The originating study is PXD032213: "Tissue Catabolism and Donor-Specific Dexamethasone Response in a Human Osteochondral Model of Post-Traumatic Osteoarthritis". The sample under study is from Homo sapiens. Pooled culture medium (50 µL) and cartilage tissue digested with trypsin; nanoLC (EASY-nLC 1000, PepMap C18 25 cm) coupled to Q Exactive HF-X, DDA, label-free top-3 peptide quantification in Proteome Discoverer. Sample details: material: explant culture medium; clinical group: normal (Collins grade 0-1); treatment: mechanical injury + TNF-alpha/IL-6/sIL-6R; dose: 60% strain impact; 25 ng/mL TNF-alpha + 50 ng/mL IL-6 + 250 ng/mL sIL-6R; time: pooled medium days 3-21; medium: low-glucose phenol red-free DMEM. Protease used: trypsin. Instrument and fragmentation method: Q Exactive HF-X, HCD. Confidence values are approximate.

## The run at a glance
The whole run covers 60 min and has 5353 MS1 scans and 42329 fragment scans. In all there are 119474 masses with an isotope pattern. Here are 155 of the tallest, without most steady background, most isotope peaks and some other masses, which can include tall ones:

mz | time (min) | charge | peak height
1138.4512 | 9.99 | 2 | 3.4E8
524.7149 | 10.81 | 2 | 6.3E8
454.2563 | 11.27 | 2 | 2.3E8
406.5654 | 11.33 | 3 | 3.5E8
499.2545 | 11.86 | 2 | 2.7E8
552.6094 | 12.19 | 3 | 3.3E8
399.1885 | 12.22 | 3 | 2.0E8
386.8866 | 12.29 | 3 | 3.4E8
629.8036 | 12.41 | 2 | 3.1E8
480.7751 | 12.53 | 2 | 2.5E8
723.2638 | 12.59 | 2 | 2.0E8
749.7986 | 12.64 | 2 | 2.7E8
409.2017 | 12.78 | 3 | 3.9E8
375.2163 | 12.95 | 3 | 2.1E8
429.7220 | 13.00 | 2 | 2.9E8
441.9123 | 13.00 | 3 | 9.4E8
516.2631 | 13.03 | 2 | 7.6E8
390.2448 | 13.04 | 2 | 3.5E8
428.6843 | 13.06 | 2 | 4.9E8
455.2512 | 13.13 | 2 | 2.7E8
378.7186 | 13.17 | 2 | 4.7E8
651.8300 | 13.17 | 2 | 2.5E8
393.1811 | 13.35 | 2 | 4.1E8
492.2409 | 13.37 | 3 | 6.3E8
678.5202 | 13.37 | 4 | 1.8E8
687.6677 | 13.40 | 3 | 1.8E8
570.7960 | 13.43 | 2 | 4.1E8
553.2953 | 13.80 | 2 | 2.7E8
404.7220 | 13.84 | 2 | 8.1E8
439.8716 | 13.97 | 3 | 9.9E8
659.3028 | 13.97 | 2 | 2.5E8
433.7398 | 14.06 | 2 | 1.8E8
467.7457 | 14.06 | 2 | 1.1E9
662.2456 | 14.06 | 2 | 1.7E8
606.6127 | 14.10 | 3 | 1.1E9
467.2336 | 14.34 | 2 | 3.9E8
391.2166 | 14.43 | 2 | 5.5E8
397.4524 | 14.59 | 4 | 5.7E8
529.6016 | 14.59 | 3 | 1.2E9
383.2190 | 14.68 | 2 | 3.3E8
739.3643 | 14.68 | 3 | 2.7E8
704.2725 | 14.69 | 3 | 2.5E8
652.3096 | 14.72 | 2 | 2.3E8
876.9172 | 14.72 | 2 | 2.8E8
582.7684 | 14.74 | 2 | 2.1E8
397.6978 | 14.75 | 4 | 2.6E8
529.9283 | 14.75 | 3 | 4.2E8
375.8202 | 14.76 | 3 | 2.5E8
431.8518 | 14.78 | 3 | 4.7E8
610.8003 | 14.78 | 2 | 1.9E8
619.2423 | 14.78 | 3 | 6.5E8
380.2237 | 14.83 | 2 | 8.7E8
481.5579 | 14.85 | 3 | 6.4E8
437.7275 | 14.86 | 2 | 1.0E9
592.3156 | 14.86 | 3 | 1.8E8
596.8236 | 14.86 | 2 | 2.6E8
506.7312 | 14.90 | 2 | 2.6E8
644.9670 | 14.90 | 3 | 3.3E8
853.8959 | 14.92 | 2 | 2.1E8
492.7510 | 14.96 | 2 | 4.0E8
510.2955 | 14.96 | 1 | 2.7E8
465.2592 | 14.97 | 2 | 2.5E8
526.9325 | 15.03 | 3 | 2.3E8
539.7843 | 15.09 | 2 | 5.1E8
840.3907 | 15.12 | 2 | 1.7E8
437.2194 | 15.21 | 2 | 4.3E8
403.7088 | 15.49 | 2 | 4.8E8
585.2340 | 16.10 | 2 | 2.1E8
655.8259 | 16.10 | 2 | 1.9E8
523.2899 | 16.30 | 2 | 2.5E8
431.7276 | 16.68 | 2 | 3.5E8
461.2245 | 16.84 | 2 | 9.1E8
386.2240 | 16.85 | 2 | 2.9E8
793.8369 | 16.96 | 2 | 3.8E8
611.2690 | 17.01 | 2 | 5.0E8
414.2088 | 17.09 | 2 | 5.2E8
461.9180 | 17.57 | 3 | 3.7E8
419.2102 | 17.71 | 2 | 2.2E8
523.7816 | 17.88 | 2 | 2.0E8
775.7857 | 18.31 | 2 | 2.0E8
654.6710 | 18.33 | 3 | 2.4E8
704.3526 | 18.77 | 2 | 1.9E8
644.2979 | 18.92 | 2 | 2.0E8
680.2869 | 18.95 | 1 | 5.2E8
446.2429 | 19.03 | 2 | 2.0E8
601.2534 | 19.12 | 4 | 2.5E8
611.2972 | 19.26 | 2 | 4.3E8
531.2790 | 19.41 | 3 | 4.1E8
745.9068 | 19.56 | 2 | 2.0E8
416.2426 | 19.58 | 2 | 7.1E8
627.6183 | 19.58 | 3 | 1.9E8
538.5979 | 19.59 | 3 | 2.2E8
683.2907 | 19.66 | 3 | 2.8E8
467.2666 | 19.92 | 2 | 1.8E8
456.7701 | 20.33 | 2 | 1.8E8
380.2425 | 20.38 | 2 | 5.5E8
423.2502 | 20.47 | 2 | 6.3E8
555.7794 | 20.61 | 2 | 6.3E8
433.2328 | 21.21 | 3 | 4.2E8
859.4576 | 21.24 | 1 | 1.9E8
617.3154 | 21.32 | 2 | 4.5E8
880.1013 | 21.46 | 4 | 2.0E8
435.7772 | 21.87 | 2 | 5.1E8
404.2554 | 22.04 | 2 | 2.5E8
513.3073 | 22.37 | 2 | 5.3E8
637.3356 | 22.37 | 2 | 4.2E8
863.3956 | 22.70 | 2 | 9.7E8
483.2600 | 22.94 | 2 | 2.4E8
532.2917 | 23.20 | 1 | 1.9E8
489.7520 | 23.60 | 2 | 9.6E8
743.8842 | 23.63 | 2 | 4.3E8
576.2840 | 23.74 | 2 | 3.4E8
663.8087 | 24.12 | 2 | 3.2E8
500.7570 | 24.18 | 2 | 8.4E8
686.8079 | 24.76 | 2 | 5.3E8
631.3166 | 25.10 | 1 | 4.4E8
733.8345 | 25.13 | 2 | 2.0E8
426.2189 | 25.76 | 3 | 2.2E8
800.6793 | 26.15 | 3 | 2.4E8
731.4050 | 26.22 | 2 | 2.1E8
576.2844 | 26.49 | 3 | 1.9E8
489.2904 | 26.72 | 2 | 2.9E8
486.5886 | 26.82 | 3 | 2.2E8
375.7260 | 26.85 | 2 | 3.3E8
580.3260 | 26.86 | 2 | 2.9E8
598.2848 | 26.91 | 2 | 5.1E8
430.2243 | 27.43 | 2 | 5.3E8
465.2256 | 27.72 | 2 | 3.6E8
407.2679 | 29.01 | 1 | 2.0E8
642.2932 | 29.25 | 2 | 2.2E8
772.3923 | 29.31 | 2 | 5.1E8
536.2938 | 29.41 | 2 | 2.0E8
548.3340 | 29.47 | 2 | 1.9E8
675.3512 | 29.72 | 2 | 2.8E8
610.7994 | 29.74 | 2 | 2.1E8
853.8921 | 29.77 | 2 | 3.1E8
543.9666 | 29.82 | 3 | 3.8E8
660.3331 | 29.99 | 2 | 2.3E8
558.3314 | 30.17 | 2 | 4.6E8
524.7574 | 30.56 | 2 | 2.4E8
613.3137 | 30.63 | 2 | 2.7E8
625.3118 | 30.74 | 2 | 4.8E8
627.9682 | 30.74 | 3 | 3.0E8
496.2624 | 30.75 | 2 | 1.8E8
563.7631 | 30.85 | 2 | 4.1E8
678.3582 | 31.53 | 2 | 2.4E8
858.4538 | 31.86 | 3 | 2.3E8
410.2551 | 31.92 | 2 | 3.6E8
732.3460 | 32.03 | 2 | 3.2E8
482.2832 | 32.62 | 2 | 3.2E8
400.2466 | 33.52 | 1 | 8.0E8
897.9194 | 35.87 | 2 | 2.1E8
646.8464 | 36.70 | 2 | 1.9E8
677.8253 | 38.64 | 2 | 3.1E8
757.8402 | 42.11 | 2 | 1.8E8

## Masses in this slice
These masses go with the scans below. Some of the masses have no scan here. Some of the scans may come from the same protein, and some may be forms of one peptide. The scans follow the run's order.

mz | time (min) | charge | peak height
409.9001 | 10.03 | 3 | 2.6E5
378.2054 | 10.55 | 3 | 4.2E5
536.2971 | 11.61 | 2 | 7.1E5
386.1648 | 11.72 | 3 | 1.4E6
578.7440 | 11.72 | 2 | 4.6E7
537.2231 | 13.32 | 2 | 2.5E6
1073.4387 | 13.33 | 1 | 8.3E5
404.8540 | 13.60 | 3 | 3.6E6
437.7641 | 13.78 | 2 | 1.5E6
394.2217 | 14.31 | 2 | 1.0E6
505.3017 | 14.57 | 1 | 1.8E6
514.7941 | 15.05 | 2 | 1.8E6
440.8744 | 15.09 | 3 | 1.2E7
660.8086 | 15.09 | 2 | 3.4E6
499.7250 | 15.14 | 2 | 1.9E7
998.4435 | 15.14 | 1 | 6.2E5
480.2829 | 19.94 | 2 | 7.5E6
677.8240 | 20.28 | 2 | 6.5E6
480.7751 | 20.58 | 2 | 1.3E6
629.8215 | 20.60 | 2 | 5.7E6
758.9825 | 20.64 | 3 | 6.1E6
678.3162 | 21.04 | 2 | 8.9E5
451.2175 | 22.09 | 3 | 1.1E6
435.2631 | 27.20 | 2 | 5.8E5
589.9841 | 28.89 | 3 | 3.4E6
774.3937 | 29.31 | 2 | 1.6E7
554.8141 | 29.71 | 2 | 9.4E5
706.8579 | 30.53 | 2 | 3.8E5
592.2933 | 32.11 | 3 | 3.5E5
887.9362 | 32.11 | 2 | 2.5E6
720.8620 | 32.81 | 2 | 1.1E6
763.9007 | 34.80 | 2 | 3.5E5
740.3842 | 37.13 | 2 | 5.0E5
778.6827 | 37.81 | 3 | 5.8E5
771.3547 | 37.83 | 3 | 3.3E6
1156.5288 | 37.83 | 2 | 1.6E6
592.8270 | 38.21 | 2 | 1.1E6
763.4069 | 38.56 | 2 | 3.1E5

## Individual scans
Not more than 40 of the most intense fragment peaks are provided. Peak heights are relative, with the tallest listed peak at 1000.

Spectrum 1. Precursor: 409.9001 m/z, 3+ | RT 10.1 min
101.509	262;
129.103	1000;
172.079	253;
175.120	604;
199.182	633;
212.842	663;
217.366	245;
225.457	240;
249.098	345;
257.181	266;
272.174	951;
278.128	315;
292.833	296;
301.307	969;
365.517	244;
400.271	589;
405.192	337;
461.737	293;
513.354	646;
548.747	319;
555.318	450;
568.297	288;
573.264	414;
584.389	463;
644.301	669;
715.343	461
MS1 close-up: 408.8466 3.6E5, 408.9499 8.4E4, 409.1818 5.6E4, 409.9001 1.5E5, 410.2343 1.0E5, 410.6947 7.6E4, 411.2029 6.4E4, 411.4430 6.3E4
Leading candidate: REETGAALKPR (secure)
Fragment matches:
175.120  y(1)
257.181  y(4)²⁺
272.174  y(2)
278.128  b(5)-H2O²⁺
400.271  y(3)
513.354  y(4)
573.264  b(5)
584.389  y(5)
644.301  b(6)
715.343  b(7)

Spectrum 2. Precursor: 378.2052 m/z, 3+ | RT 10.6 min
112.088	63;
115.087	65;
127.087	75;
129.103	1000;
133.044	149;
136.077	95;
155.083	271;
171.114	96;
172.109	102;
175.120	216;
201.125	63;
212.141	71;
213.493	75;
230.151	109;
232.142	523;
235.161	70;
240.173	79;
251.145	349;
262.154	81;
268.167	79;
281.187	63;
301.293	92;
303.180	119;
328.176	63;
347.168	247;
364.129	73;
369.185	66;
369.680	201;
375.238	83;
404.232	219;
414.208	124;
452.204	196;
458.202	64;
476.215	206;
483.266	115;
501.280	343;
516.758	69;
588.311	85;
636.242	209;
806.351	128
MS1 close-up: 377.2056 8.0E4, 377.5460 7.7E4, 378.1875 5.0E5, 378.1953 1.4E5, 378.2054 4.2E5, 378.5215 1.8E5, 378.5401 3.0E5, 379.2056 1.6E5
Leading candidate: SKDLTSPTQR (secure)
Fragment matches:
112.088  imm R-NH3
175.120  y(1)
251.145  y(4)²⁺
303.180  y(2)
404.232  y(3)
483.266  y(4)-H2O
501.280  y(4)
588.311  y(5)

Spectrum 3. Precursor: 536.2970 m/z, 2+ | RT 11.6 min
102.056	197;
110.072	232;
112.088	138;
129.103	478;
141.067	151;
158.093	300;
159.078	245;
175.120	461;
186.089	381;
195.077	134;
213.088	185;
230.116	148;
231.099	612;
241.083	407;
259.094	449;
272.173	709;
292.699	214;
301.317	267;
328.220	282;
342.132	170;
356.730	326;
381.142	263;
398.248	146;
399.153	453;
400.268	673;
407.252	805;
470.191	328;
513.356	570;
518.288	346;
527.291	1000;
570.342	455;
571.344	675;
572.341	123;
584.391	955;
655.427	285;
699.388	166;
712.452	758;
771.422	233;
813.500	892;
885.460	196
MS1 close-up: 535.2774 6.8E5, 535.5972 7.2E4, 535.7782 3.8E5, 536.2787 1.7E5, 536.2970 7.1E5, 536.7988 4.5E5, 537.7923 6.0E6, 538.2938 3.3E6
Relative to scan 1, the neutral mass is about 156.10 Da lighter. The peaks in common include scan 1's y(1), y(2), y(3), y(4) and y(5).
Leading candidate: EETGAALKPR (secure)
Fragment matches:
102.056  a(1)
112.088  imm R-NH3
141.067  internal TG-H2O
158.093  y(1)-NH3
159.078  internal TG
175.120  y(1)
230.116  internal TGA
231.099  a(2)
241.083  b(2)-H2O
259.094  b(2)
272.173  y(2)
292.699  y(5)²⁺
328.220  y(6)²⁺
342.132  b(3)-H2O
356.730  y(7)²⁺
398.248  y(8)-H2O²⁺
399.153  b(4)-H2O
400.268  y(3)
407.252  y(8)²⁺
470.191  b(5)-H2O
513.356  y(4)
527.291  p-H2O²⁺
584.391  y(5)
655.427  y(6)
712.452  y(7)
813.500  y(8)

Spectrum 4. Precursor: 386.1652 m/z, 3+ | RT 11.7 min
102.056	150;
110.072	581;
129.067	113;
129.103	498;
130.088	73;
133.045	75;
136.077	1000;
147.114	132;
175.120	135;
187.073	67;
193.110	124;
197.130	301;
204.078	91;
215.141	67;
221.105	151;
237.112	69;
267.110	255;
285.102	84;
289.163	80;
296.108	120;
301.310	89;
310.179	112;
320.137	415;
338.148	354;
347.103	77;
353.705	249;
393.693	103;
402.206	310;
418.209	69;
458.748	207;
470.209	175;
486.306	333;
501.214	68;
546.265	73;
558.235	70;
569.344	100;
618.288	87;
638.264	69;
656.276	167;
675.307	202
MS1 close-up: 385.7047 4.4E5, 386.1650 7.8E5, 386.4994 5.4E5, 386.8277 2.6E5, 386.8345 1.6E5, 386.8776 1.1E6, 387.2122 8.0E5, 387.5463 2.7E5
Leading candidate: HEAYGEC(+57.02)YK (secure)
Fragment matches:
102.056  imm E
110.072  imm H
129.103  y(1)-H2O
130.088  y(1)-NH3
133.045  imm C(cam)
136.077  imm Y
147.114  y(1)
187.073  internal GE
267.110  b(2)
310.179  y(2)
320.137  b(3)-H2O
338.148  b(3)
347.103  internal GEC(+57.02)
470.209  y(3)
501.214  b(4)
558.235  b(5)
638.264  y(5)-H2O
656.276  y(5)

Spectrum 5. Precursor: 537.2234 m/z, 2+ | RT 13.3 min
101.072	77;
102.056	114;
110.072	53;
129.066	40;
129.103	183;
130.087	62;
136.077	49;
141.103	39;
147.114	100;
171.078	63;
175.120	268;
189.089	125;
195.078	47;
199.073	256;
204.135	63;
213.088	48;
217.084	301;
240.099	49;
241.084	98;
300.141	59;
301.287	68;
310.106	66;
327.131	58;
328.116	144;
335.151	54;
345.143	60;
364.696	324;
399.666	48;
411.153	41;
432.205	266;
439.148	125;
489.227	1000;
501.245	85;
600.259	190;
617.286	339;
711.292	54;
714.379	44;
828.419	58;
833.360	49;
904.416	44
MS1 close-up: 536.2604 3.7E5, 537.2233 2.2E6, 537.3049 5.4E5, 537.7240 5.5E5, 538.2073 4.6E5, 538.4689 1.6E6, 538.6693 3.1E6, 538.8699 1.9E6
Leading candidate: (-17.03)-QESEQGPC(+57.02)R (secure)
Fragment matches:
101.072  imm Q
102.056  imm E
175.120  y(1)
189.089  internal ES-CO
199.073  internal ES-H2O
213.088  a(2)
217.084  internal ES
241.084  b(2)
310.106  b(3)-H2O
327.131  internal SEQ-H2O
328.116  b(3)
335.151  y(2)
345.143  internal SEQ
432.205  y(3)
439.148  b(4)-H2O
489.227  y(4)
600.259  y(5)-NH3
617.286  y(5)
833.360  y(7)

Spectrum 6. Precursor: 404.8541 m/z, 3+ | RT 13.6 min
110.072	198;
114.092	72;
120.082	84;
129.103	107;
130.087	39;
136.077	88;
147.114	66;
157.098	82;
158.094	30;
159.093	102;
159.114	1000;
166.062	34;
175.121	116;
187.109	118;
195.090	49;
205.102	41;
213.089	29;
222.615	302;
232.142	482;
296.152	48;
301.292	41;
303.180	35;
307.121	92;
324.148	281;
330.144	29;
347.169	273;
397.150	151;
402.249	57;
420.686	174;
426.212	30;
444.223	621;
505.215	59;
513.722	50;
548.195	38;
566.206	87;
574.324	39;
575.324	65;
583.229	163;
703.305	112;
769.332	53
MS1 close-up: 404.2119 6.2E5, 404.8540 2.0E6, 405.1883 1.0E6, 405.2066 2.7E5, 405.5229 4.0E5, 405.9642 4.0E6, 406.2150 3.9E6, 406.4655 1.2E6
Leading candidate: SVWHGSDPN(+0.98)GR (secure)
Fragment matches:
110.072  imm H
158.094  y(1)-NH3
159.093  imm W
159.114  a(2)
175.121  y(1)
187.109  b(2)
195.090  internal HG
213.089  internal DP
222.615  y(4)²⁺
232.142  y(2)
296.152  internal WH-CO
324.148  internal WH
330.144  y(3)-NH3
347.169  y(3)
397.150  internal HGSD
420.686  y(8)²⁺
426.212  y(4)-H2O
444.223  y(4)
505.215  y(9)-NH3²⁺
513.722  y(9)²⁺
703.305  y(7)
769.332  b(7)

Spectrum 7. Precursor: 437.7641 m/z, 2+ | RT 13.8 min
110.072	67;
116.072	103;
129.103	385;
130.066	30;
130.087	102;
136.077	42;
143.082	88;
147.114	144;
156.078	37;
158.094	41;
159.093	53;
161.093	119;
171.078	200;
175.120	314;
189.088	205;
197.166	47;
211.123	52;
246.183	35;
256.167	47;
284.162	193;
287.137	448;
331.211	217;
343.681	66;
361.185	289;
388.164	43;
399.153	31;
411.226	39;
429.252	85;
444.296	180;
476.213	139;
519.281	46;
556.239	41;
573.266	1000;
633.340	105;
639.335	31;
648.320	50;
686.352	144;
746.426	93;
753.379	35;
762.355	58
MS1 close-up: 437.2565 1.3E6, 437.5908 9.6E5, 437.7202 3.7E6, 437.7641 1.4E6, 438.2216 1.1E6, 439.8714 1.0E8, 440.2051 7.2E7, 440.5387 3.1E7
Leading candidate: KINSWVK (probable)
Fragment matches:
129.103  y(1)-H2O
130.087  y(1)-NH3
147.114  y(1)
159.093  imm W
246.183  y(2)
429.252  p-NH3²⁺
633.340  y(5)
746.426  y(6)
Likely interfering peptide: STLPDADR/2 at m/z 437.72, with y(1) 175.120, b(2) 189.088, y(3) 361.185, y(4) 476.213, y(5) 573.266, y(6) 686.352

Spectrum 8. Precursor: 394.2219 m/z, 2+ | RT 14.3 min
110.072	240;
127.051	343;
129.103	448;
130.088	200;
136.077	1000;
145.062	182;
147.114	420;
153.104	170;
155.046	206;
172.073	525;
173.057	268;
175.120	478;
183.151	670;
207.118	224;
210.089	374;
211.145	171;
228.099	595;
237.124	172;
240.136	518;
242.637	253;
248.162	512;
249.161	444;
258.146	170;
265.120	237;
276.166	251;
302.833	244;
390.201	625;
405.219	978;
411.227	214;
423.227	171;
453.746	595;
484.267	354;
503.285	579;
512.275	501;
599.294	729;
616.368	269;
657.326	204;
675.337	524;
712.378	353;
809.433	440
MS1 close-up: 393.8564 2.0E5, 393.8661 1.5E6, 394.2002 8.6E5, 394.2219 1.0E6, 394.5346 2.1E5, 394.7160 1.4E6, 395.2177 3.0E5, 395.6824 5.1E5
Leading candidate: GNILNEK (secure)
Fragment matches:
129.103  y(1)-H2O
130.088  y(1)-NH3
147.114  y(1)
155.046  b(2)-NH3
172.073  b(2)
258.146  y(2)-H2O
390.201  y(3)
503.285  y(4)
616.368  y(5)
Likely interfering peptide: DGTPPIDAHTR/3 at m/z 393.87, with b(2) 173.057, y(1) 175.120, y(2) 276.166, y(4) 484.267, y(5) 599.294, y(6) 712.378, y(7) 809.433

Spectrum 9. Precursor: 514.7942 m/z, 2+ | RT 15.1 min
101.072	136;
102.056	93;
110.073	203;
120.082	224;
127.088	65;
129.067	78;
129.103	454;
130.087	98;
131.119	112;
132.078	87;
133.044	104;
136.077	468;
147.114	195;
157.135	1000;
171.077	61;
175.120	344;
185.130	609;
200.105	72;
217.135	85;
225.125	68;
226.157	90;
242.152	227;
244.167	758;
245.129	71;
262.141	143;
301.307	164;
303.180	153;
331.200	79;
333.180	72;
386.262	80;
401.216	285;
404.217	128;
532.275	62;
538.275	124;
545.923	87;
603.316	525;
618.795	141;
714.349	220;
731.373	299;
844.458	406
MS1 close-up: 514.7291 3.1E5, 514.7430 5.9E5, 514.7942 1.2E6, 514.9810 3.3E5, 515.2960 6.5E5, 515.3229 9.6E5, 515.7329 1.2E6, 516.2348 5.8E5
Leading candidate: AILQAQAADK (secure)
Fragment matches:
101.072  imm Q
129.103  y(1)-H2O
130.087  y(1)-NH3
147.114  y(1)
157.135  a(2)
185.130  b(2)
200.105  internal QA
242.152  internal LQ
262.141  y(2)
333.180  y(3)
404.217  y(4)
532.275  y(5)
603.316  y(6)
714.349  y(7)-NH3
731.373  y(7)
844.458  y(8)

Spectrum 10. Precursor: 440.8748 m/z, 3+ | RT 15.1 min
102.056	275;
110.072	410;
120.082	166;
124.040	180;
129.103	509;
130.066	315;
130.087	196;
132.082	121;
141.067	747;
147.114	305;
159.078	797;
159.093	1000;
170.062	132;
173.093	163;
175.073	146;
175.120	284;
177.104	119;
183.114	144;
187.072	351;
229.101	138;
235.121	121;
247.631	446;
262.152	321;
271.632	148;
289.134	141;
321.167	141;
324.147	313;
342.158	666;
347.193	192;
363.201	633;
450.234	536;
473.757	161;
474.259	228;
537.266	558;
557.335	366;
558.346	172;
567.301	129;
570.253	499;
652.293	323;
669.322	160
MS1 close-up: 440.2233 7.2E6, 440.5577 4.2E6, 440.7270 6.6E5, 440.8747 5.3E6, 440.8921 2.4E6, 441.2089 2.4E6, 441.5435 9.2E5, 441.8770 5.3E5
Leading candidate: GFHPMVDSSTSR (secure)
Fragment matches:
110.072  imm H
120.082  imm F
175.120  y(1)
177.104  a(2)
262.152  y(2)
324.147  b(3)-H2O
342.158  b(3)
363.201  y(3)
450.234  y(4)
537.266  y(5)
570.253  b(5)
652.293  y(6)
669.322  b(6)

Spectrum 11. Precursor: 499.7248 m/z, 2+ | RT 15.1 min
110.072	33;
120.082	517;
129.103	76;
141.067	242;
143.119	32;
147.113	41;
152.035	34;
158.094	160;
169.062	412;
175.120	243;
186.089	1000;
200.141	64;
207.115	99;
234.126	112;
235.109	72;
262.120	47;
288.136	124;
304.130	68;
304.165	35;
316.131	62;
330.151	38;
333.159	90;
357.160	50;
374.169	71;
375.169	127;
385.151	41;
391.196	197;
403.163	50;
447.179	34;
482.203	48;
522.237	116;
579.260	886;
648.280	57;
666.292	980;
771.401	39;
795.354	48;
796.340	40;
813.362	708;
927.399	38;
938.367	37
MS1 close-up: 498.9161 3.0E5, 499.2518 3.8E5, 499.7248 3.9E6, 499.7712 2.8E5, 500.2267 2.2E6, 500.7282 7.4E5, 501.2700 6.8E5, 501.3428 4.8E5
Leading candidate: ANFSGMSER (secure)
Fragment matches:
120.082  imm F
158.094  a(2)
169.062  b(2)-NH3
175.120  y(1)
186.089  b(2)
207.115  internal FS-CO
234.126  internal NF-CO
235.109  internal FS
262.120  internal NF
304.165  y(2)
316.131  b(3)-NH3
333.159  b(3)
374.169  y(3)-NH3
391.196  y(3)
403.163  b(4)-NH3
522.237  y(4)
579.260  y(5)
648.280  y(6)-H2O
666.292  y(6)
795.354  y(7)-H2O
796.340  y(7)-NH3
813.362  y(7)
927.399  y(8)

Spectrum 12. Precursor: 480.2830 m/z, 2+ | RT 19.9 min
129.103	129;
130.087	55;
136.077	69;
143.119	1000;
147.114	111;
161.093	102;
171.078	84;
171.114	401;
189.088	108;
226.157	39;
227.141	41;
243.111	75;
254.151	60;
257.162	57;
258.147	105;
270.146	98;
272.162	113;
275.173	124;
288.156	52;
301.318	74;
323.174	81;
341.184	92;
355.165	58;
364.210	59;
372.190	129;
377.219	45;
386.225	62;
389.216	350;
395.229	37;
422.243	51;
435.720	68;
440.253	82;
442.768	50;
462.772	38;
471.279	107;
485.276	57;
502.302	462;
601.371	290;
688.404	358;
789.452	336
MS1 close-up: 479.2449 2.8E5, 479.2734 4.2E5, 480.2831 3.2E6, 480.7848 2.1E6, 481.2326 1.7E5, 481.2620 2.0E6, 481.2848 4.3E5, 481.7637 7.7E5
Leading candidate: GLTSVINQK (secure)
Fragment matches:
129.103  y(1)-H2O
130.087  y(1)-NH3
143.119  a(2)
147.114  y(1)
161.093  internal TS-CO
171.078  internal TS-H2O
171.114  b(2)
189.088  internal TS
243.111  internal NQ
254.151  b(3)-H2O
257.162  y(2)-H2O
258.147  y(2)-NH3
270.146  internal TSV-H2O
272.162  b(3)
275.173  y(2)
288.156  internal TSV
341.184  b(4)-H2O
372.190  y(3)-NH3
386.225  y(7)-H2O²⁺
389.216  y(3)
395.229  y(7)²⁺
440.253  b(5)-H2O
442.768  y(8)-H2O²⁺
471.279  p-H2O²⁺
485.276  y(4)-NH3
502.302  y(4)
601.371  y(5)
688.404  y(6)
789.452  y(7)

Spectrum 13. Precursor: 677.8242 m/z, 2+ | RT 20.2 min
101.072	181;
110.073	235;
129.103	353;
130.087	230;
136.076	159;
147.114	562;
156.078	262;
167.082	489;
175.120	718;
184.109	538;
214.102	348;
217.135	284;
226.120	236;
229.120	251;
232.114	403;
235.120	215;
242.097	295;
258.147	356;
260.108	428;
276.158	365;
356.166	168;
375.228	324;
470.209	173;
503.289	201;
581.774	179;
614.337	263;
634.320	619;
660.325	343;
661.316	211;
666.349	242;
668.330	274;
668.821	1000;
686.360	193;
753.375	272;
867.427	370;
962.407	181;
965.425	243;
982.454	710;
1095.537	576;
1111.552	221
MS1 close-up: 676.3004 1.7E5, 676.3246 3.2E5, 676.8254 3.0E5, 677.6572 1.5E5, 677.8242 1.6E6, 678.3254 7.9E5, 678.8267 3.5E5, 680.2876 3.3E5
Leading candidate: QMIDNSYQVEK (secure)
Fragment matches:
101.072  a(1)
129.103  y(1)-H2O
130.087  y(1)-NH3
136.076  imm Y
147.114  y(1)
229.120  internal ID
232.114  a(2)
242.097  b(2)-H2O
258.147  y(2)-H2O
260.108  b(2)
276.158  y(2)
356.166  b(3)-NH3
375.228  y(3)
470.209  b(4)-H2O
503.289  y(4)
666.349  y(5)
668.821  p-H2O²⁺
753.375  y(6)
867.427  y(7)
962.407  b(8)-H2O
965.425  y(8)-NH3
982.454  y(8)
1095.537  y(9)

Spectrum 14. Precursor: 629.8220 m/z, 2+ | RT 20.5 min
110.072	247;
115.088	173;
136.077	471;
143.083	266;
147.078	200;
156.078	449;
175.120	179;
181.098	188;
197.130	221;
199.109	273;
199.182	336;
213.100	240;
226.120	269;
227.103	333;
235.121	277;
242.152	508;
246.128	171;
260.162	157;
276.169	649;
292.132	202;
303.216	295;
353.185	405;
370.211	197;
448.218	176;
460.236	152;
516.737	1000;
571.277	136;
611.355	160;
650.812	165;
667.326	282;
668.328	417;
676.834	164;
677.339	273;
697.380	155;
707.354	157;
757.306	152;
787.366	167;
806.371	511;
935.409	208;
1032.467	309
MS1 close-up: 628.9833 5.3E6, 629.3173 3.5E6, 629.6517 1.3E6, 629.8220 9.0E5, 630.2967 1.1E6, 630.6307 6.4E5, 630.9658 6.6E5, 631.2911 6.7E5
Leading candidate: LLPEGSVDGDTR (secure)
Fragment matches:
175.120  y(1)
199.182  a(2)
276.169  y(2)
448.218  y(4)
516.737  y(10)²⁺
806.371  y(8)
935.409  y(9)
1032.467  y(10)

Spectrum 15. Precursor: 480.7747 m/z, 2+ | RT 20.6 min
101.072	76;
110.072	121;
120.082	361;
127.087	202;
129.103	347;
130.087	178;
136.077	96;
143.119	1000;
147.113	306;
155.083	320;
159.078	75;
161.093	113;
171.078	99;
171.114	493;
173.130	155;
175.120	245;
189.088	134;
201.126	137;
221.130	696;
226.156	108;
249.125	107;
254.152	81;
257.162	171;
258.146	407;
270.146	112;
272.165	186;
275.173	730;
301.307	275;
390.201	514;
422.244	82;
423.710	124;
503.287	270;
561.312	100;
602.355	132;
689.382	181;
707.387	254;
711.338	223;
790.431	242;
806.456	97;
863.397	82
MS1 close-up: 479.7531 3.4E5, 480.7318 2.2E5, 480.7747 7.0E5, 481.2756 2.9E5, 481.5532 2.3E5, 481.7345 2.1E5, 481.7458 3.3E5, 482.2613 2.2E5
Against scan 12, this peptide measures about 0.98 Da heavier. Recurring here: scan 12's b(2), b(3), y(1) and y(2). Shifted by that mass: scan 12's y(3) to 390.201, y(4) to 503.287, y(5) to 602.355, y(6) to 689.382, y(7) to 790.431.
Leading candidate: GLTSVIN(+0.98)QK (secure)
Fragment matches:
101.072  imm Q
129.103  y(1)-H2O
130.087  y(1)-NH3
143.119  a(2)
147.113  y(1)
161.093  internal TS-CO
171.078  internal TS-H2O
171.114  b(2)
189.088  internal TS
254.152  b(3)-H2O
257.162  y(2)-H2O
258.146  y(2)-NH3
272.165  b(3)
275.173  y(2)
390.201  y(3)
503.287  y(4)
602.355  y(5)
689.382  y(6)
790.431  y(7)

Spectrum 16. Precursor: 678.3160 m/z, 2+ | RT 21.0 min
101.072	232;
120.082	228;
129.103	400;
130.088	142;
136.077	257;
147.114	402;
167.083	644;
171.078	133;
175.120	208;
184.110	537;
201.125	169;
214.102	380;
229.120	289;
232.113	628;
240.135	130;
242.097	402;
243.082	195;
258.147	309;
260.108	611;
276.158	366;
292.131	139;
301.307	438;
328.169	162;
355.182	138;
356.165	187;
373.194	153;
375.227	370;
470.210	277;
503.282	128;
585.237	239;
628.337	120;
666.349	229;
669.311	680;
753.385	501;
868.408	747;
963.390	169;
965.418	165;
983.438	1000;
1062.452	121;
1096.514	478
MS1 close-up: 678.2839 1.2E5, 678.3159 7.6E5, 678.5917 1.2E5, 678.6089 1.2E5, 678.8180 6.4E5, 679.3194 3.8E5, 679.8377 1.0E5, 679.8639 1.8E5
Compared with scan 13, this peptide measures about 0.98 Da heavier. Recurring here: that scan's b(2), y(1), y(2), y(3), y(4), y(5) and y(6). Moved by the same mass: that scan's y(7) to 868.408, y(8) to 983.438, y(9) to 1096.514.
Leading candidate: QMIDN(+0.98)SYQVEK (secure)
Fragment matches:
101.072  a(1)
129.103  y(1)-H2O
130.088  y(1)-NH3
136.077  imm Y
147.114  y(1)
201.125  internal ID-CO
229.120  internal ID
232.113  a(2)
242.097  b(2)-H2O
243.082  b(2)-NH3
258.147  y(2)-H2O
260.108  b(2)
276.158  y(2)
292.131  internal YQ
355.182  b(3)-H2O
356.165  b(3)-NH3
373.194  b(3)
375.227  y(3)
470.210  b(4)-H2O
503.282  y(4)
585.237  b(5)-H2O
666.349  y(5)
669.311  p-H2O²⁺
753.385  y(6)
868.408  y(7)
963.390  b(8)-H2O
965.418  y(8)-H2O
983.438  y(8)
1062.452  b(9)-H2O
1096.514  y(9)

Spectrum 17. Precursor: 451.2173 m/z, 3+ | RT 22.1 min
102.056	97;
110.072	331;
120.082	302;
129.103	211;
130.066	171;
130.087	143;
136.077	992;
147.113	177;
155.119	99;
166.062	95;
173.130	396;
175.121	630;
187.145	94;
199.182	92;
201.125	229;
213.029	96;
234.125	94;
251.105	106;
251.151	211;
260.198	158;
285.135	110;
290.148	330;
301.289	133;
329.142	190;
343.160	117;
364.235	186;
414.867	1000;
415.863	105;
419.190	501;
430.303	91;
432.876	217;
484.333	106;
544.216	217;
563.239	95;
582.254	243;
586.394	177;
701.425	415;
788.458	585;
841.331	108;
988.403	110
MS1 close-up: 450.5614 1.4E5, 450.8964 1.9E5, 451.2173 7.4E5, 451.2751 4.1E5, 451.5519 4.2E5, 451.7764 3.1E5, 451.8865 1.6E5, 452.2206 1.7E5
Leading candidate: IIHFGSDYEDR (secure)
Fragment matches:
102.056  imm E
110.072  imm H
120.082  imm F
136.077  imm Y
175.121  y(1)
199.182  a(2)
251.151  internal IH
285.135  internal HF
290.148  y(2)
364.235  b(3)
419.190  y(3)
563.239  y(9)²⁺
582.254  y(4)
841.331  y(7)
988.403  y(8)

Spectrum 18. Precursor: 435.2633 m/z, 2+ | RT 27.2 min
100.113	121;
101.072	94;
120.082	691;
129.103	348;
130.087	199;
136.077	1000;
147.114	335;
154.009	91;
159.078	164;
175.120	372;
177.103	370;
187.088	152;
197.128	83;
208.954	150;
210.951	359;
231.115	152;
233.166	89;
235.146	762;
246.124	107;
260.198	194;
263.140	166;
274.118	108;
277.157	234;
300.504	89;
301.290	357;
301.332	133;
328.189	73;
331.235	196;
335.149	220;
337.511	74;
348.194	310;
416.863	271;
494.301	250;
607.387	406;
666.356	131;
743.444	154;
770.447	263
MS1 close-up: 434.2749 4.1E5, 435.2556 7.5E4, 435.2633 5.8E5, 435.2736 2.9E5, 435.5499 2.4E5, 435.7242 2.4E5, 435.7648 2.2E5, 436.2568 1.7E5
Leading candidate: VYIYALK (secure)
Fragment matches:
129.103  y(1)-H2O
130.087  y(1)-NH3
136.077  imm Y
147.114  y(1)
235.146  a(2)
260.198  y(2)
263.140  b(2)
277.157  internal YI
331.235  y(3)
348.194  internal IYA
494.301  y(4)
607.387  y(5)
770.447  y(6)

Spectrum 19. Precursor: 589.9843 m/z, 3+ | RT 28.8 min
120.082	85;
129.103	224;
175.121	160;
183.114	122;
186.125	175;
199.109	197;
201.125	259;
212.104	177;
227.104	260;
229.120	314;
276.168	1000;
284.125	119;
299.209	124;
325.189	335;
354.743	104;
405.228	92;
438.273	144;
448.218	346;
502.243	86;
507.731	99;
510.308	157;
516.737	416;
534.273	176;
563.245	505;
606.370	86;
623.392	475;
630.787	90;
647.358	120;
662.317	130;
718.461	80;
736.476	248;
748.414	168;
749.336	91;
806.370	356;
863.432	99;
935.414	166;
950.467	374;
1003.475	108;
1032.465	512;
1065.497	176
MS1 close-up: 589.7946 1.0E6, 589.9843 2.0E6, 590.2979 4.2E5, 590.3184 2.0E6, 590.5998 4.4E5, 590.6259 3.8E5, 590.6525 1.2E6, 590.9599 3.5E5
Against scan 14, the neutral mass is about 509.30 Da heavier. Shared peaks include that scan's y(1), y(2), y(4), y(8), y(9), y(10) and y(10)²⁺.
Leading candidate: GKIPNLLPEGSVDGDTR (secure)
Fragment matches:
175.121  y(1)
186.125  b(2)
199.109  internal PE-CO
212.104  internal PN
227.104  internal PE
276.168  y(2)
284.125  internal PEG
299.209  b(3)
325.189  internal IPN
438.273  internal IPNL
448.218  y(4)
507.731  y(10)-H2O²⁺
510.308  b(5)
516.737  y(10)²⁺
563.245  y(5)
606.370  b(6)-NH3
623.392  b(6)
662.317  y(6)
718.461  b(7)-H2O
736.476  b(7)
806.370  y(8)
935.414  y(9)
1032.465  y(10)

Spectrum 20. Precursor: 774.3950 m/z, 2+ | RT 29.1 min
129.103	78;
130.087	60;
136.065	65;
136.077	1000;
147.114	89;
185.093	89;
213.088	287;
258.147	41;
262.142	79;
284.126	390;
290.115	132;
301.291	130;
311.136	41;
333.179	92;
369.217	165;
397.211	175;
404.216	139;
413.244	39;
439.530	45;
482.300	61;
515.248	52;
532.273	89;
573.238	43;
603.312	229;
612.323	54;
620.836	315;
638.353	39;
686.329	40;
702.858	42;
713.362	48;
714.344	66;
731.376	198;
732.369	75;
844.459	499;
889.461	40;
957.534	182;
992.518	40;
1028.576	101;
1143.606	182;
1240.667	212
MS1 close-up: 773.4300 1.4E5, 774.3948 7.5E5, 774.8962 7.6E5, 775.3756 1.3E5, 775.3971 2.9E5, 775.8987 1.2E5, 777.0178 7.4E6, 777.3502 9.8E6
Compared with scan 9, the neutral mass is about 519.20 Da heavier. Shared peaks include scan 9's y(1), y(2), y(3), y(4), y(5), y(6), y(7) and y(8).
Leading candidate: GSYPDAILQAQAADK (secure)
Fragment matches:
129.103  y(1)-H2O
130.087  y(1)-NH3
136.077  imm Y
147.114  y(1)
185.093  internal PD-CO
213.088  internal PD
262.142  y(2)
284.126  internal PDA
290.115  b(3)-H2O
333.179  y(3)
397.211  internal PDAI
404.216  y(4)
413.244  internal DAIL
515.248  y(5)-NH3
532.273  y(5)
573.238  b(6)-H2O
603.312  y(6)
612.323  y(12)-NH3²⁺
620.836  y(12)²⁺
638.353  internal PDAILQ
686.329  b(7)-H2O
713.362  y(7)-H2O
714.344  y(7)-NH3
731.376  y(7)
844.459  y(8)
957.534  y(9)
1028.576  y(10)
1143.606  y(11)
1240.667  y(12)

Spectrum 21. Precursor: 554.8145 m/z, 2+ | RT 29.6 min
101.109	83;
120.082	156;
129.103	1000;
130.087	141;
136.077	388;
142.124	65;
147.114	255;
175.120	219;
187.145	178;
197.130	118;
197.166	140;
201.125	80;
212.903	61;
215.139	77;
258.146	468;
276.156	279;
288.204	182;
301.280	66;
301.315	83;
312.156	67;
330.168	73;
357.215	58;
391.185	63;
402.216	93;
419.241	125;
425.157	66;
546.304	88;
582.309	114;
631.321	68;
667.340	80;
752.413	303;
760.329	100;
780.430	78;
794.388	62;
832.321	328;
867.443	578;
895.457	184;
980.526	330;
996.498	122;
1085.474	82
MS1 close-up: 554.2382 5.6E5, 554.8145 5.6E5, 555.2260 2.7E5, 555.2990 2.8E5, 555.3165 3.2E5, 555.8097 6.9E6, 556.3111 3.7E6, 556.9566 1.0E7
Leading candidate: KLN(+0.98)GLYPFR (secure)
Fragment matches:
101.109  a(1)
120.082  imm F
136.077  imm Y
175.120  y(1)
357.215  b(3)
402.216  y(3)-NH3
419.241  y(3)
546.304  p-NH3²⁺
582.309  y(4)
752.413  y(6)
867.443  y(7)
980.526  y(8)

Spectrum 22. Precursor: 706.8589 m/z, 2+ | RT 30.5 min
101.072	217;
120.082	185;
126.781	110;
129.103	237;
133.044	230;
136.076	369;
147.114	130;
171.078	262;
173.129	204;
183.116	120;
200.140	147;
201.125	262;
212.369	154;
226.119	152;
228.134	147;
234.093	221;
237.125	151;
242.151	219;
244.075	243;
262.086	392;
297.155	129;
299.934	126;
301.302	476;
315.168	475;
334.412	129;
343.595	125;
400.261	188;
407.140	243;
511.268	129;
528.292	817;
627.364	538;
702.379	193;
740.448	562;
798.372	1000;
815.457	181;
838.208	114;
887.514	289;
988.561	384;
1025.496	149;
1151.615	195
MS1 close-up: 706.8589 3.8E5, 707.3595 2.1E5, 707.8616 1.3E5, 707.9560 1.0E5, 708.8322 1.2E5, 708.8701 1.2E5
Leading candidate: C(+57.02)TYTFIVPQQR (secure)
Fragment matches:
101.072  imm Q
120.082  imm F
133.044  a(1)
136.076  imm Y
226.119  internal PQ
234.093  a(2)
244.075  b(2)-H2O
262.086  b(2)
407.140  b(3)-H2O
511.268  y(4)-NH3
528.292  y(4)
627.364  y(5)
740.448  y(6)
887.514  y(7)
988.561  y(8)
1151.615  y(9)

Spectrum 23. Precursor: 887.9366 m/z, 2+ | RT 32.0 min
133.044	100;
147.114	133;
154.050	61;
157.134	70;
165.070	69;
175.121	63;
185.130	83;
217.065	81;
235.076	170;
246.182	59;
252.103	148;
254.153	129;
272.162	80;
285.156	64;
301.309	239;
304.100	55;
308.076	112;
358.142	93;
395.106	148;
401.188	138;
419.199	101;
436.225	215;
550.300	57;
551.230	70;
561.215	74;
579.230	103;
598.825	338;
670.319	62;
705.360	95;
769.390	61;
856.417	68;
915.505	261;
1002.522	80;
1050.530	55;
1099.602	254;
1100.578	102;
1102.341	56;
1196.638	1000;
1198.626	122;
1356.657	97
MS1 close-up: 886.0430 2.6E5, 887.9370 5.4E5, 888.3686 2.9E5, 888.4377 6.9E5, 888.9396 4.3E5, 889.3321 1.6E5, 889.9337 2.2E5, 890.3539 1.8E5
Leading candidate: ALSM(+15.99)C(+57.02)PPSPLGC(+57.02)ELVK (secure)
Fragment matches:
133.044  imm C(cam)
147.114  y(1)
157.134  a(2)
185.130  b(2)
217.065  internal SM(+15.99)-H2O
235.076  internal SM(+15.99)
246.182  y(2)
254.153  b(3)-H2O
272.162  b(3)
308.076  internal M(+15.99)C(+57.02)
395.106  internal SM(+15.99)C(+57.02)
401.188  b(4)-H2O
419.199  b(4)
550.300  y(10)²⁺
561.215  b(5)-H2O
579.230  b(5)
598.825  y(11)²⁺
670.319  y(12)-NH3²⁺
705.360  y(6)
915.505  y(8)
1002.522  y(9)
1099.602  y(10)
1196.638  y(11)
1356.657  y(12)

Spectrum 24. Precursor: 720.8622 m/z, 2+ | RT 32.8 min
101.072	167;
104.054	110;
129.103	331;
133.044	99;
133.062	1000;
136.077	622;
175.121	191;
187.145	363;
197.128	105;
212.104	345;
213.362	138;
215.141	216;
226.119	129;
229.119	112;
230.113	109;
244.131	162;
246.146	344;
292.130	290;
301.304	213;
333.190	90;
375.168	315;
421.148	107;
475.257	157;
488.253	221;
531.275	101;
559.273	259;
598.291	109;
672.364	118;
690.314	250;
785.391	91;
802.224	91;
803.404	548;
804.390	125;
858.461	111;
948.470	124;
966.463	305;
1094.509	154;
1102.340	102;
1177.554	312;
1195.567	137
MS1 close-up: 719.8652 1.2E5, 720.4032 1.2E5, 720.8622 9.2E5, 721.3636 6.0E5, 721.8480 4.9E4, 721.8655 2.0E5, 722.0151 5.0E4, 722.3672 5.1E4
Leading candidate: DKSEVMLYQTIN (secure)
Fragment matches:
101.072  imm Q
104.054  imm M
133.062  y(1)
136.077  imm Y
187.145  internal TI-CO
197.128  internal TI-H2O
212.104  internal QT-H2O
215.141  internal TI
226.119  b(2)-H2O
229.119  y(2)-NH3
230.113  internal QT
244.131  b(2)
246.146  y(2)
292.130  internal YQ
475.257  y(4)
559.273  b(5)
598.291  b(10)²⁺
690.314  b(6)
785.391  b(7)-H2O
803.404  b(7)
948.470  b(8)-H2O
966.463  b(8)
1094.509  b(9)
1177.554  b(10)-H2O
1195.567  b(10)

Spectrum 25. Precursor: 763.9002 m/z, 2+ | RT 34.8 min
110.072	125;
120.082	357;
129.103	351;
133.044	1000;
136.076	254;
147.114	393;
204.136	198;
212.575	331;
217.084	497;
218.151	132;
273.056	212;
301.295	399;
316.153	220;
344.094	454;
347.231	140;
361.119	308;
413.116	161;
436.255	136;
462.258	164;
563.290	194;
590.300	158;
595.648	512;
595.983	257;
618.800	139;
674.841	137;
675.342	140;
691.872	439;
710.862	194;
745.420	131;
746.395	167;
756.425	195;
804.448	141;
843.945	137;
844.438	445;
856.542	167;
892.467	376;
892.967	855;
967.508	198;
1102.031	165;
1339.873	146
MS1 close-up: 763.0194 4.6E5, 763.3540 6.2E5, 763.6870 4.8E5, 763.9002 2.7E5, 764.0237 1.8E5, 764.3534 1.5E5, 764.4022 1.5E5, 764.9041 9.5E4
Leading candidate: SEVMLYQTIN(+0.98)SLK (secure)
Fragment matches:
129.103  y(1)-H2O
136.076  imm Y
147.114  y(1)
217.084  b(2)
316.153  b(3)
347.231  y(3)
462.258  y(4)
804.448  y(7)
967.508  y(8)

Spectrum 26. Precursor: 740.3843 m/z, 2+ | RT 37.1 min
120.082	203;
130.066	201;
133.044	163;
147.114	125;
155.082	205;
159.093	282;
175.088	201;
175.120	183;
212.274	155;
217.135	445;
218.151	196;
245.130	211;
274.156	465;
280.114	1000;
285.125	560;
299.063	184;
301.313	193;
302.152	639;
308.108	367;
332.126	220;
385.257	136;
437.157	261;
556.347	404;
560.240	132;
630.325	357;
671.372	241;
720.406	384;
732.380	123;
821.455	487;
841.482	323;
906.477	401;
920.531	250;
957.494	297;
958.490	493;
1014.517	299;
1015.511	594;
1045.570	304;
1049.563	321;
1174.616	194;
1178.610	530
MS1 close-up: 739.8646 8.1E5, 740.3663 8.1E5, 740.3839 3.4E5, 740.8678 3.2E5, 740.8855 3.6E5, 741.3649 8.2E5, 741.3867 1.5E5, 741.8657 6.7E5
Leading candidate: MGLEELQSQFGLK (probable)
Fragment matches:
120.082  imm F
147.114  y(1)
274.156  a(3)
302.152  b(3)
560.240  b(5)
920.531  y(8)
1049.563  y(9)
1178.610  y(10)
Likely interfering peptide: C(+57.02)FEGFGIDGPAIAK/2 at m/z 741.36, with y(2) 218.151, b(2) 308.108, y(6) 556.347, y(7) 671.372, y(9) 841.482, y(11) 1045.570, y(12) 1174.616

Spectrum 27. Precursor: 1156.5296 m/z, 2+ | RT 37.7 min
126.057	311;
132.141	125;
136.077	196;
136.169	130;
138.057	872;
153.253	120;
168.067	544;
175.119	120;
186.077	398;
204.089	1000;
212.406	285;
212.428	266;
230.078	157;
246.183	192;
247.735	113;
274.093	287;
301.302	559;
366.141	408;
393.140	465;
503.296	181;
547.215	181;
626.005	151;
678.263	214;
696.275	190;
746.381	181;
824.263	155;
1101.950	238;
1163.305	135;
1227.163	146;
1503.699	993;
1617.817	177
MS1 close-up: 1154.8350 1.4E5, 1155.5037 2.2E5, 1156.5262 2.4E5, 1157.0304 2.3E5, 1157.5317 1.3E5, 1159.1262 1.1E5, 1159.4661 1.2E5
Leading candidate: NDYATMLPDSTEIDQDTINR (probable)
Fragment matches:
136.077  imm Y
175.119  y(1)
230.078  b(2)
393.140  b(3)
503.296  y(4)
547.215  b(5)-H2O
678.263  b(6)-H2O
696.275  b(6)
746.381  y(6)
1503.699  y(13)

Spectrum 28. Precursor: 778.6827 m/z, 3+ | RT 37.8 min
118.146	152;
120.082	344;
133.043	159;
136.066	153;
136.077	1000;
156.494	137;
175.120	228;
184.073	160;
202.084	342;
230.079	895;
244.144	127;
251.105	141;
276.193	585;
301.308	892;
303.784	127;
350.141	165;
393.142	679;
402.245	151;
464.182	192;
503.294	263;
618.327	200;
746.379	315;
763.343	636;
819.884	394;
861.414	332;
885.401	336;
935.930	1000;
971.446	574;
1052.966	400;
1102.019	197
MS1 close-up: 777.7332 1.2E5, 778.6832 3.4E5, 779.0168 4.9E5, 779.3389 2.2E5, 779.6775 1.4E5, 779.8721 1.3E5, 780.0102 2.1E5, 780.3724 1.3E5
Compared with scan 27, this peptide measures about 21.98 Da heavier. Shared peaks include that scan's b(2), b(3), y(1), y(4) and y(6).
Leading candidate: NDYATMLPDSTEIDQDTINR + a sodium ion in place of a proton (+21.982 Da) (site open) (probable)
Fragment matches:
136.077  imm Y
175.120  y(1)
202.084  a(2)
230.079  b(2)
393.142  b(3)
402.245  y(3)
464.182  b(4)
503.294  y(4)
618.327  y(5)
746.379  y(6)
763.343  y(13)²⁺
819.884  y(14)²⁺
861.414  y(7)
885.401  y(15)²⁺
935.930  y(16)²⁺
971.446  y(17)²⁺
1052.966  y(18)²⁺

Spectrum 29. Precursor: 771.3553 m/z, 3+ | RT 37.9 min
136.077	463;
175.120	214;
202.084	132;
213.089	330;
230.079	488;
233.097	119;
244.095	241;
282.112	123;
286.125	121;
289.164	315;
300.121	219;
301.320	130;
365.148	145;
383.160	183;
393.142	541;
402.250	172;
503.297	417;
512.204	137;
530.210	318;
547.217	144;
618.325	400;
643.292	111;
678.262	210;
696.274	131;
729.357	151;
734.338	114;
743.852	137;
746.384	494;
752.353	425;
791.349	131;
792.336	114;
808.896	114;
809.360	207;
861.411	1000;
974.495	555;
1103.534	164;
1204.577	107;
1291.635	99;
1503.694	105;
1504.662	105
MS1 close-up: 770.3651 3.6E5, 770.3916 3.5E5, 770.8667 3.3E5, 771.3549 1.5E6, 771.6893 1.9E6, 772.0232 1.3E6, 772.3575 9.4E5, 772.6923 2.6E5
Same neutral mass as scan 27, in a different charge state and at about the same time. Shared peaks include that scan's b(2), b(3), b(6), y(1), y(4), y(6) and y(13).
Leading candidate: NDYATMLPDSTEIDQDTINR (secure)
Fragment matches:
136.077  imm Y
175.120  y(1)
202.084  a(2)
213.089  internal PD
230.079  b(2)
233.097  internal TM
244.095  internal DQ
282.112  internal PDS-H2O
289.164  y(2)
300.121  internal PDS
365.148  a(3)
393.142  b(3)
402.250  y(3)
503.297  y(4)
530.210  internal PDSTE
547.217  b(5)-H2O
618.325  y(5)
678.262  b(6)-H2O
696.274  b(6)
729.357  y(6)-NH3
746.384  y(6)
752.353  y(13)²⁺
791.349  b(7)-H2O
792.336  b(7)-NH3
808.896  y(14)²⁺
809.360  b(7)
861.411  y(7)
974.495  y(8)
1103.534  y(9)
1204.577  y(10)
1503.694  y(13)

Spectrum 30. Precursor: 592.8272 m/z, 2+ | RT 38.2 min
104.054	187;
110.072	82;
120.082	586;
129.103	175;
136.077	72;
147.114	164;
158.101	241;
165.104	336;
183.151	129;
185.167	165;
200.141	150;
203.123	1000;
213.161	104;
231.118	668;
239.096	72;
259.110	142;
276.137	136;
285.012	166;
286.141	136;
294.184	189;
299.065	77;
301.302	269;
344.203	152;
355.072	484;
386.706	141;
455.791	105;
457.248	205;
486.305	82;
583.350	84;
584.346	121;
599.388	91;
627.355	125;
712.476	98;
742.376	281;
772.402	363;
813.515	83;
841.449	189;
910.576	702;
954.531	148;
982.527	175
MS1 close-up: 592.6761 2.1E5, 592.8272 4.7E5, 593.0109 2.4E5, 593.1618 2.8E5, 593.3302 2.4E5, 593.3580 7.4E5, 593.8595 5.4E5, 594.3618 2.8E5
Leading candidate: MVLVN(+0.98)AVYFK (secure)
Fragment matches:
104.054  imm M
120.082  imm F
129.103  y(1)-H2O
136.077  imm Y
147.114  y(1)
185.167  internal VL-CO
203.123  a(2)
213.161  internal VL
231.118  b(2)
286.141  internal VN(+0.98)A
294.184  y(2)
344.203  b(3)
457.248  y(3)
627.355  y(5)
742.376  y(6)
841.449  y(7)
954.531  y(8)

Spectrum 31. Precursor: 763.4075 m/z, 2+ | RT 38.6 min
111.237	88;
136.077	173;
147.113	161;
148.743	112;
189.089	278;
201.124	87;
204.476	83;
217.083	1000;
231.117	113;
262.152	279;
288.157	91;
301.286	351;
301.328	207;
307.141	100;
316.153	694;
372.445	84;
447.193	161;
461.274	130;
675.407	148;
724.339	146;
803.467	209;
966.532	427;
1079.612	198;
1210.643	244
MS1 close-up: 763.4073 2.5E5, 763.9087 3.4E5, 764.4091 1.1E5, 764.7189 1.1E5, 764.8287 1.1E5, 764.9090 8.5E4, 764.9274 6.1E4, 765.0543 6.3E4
Against scan 25, the neutral mass is about 0.99 Da lighter. Recurring here: scan 25's b(2), b(3) and y(1). Shifted by that mass: scan 25's y(4) to 461.274, y(7) to 803.467, y(8) to 966.532.
Leading candidate: SEVMLYQTINSLK (secure)
Fragment matches:
136.077  imm Y
147.113  y(1)
189.089  a(2)
201.124  internal SL
217.083  b(2)
231.117  internal VM
288.157  a(3)
316.153  b(3)
447.193  b(4)
461.274  y(4)
675.407  y(6)
803.467  y(7)
966.532  y(8)
1079.612  y(9)

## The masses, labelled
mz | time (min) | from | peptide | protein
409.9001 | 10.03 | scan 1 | REETGAALKPR | COL18A1
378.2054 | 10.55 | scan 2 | SKDLTSPTQR | TGFB2
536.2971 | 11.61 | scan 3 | EETGAALKPR | COL18A1
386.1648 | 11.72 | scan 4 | HEAYGEC(+57.02)YK | COL6A2
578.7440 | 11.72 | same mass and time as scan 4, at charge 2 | HEAYGEC(+57.02)YK | COL6A2
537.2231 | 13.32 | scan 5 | (-17.03)-QESEQGPC(+57.02)R | IGFBP5
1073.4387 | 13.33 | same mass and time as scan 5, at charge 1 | (-17.03)-QESEQGPC(+57.02)R | IGFBP5
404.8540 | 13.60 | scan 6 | SVWHGSDPN(+0.98)GR | COL18A1
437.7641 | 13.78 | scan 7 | KINSWVK | SERPINB2
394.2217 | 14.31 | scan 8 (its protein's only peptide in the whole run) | GNILNEK | ADAMDEC1 (rests on one peptide)
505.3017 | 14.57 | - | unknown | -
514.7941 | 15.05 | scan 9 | AILQAQAADK | SERPINB2
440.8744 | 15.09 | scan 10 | GFHPMVDSSTSR | CHI3L2
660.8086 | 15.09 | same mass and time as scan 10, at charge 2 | GFHPMVDSSTSR | CHI3L2
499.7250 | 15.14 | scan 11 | ANFSGMSER | SERPINB2
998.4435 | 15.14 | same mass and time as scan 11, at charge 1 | ANFSGMSER | SERPINB2
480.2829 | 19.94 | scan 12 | GLTSVINQK | LDHB
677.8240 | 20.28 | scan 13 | QMIDNSYQVEK | CHI3L2
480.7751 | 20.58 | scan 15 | GLTSVIN(+0.98)QK | LDHB
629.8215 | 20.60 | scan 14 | LLPEGSVDGDTR | SERPINB2
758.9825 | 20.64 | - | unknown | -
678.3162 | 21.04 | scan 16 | QMIDN(+0.98)SYQVEK | CHI3L2
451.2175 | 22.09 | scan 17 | IIHFGSDYEDR | PRNP
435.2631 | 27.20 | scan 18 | VYIYALK | EXT2
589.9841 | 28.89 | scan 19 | GKIPNLLPEGSVDGDTR | SERPINB2
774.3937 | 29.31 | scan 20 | GSYPDAILQAQAADK | SERPINB2
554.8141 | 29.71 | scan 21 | KLN(+0.98)GLYPFR | SERPINB2
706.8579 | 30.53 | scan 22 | C(+57.02)TYTFIVPQQR | ANGPTL2
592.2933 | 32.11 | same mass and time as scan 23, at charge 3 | ALSM(+15.99)C(+57.02)PPSPLGC(+57.02)ELVK | IGFBP5
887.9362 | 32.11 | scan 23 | ALSM(+15.99)C(+57.02)PPSPLGC(+57.02)ELVK | IGFBP5
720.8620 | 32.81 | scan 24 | DKSEVMLYQTIN | CHI3L2
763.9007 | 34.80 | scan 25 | SEVMLYQTIN(+0.98)SLK | CHI3L2
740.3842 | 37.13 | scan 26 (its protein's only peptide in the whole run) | MGLEELQSQFGLK | MMEL1 (rests on one peptide)
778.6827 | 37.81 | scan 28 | NDYATMLPDSTEIDQDTINR plus a sodium ion in place of a proton (+21.982 Da), site not determined | COL6A2
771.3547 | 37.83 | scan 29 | NDYATMLPDSTEIDQDTINR | COL6A2
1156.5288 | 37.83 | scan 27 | NDYATMLPDSTEIDQDTINR | COL6A2
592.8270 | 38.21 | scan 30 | MVLVN(+0.98)AVYFK | SERPINB2 (or a close relative)
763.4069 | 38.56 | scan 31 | SEVMLYQTINSLK | CHI3L2

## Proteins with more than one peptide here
- Scans 1, 3 and 6: 3 peptides of Collagen alpha-1(XVIII) chain (COL18A1, P39060). These scans cover residues 678-688 and 1689-1699 of its 1754 residues.
- Scans 4, 27, 28 and 29: 2 peptides of Collagen alpha-2(VI) chain (COL6A2, P12110). These scans cover residues 214-233 and 240-248 of its 1019 residues.
- Scans 5 and 23: 2 peptides of Insulin-like growth factor-binding protein 5 (IGFBP5, P24593). These scans cover residues 34-49 and 185-193 of its 272 residues.
- Scans 7, 9, 11, 14, 19, 20, 21 and 30: 8 peptides of Plasminogen activator inhibitor 2 (SERPINB2, P05120). These scans cover residues 88-102, 168-174, 179-205, 215-223 and 338-346 of its 415 residues. 1 of the peptides could also come from a close relative.
- Scans 10, 13, 16, 24, 25 and 31: 4 peptides of Chitinase-3-like protein 2 (CHI3L2, Q15782). These scans cover residues 75-89, 110-121 and 189-199 of its 390 residues.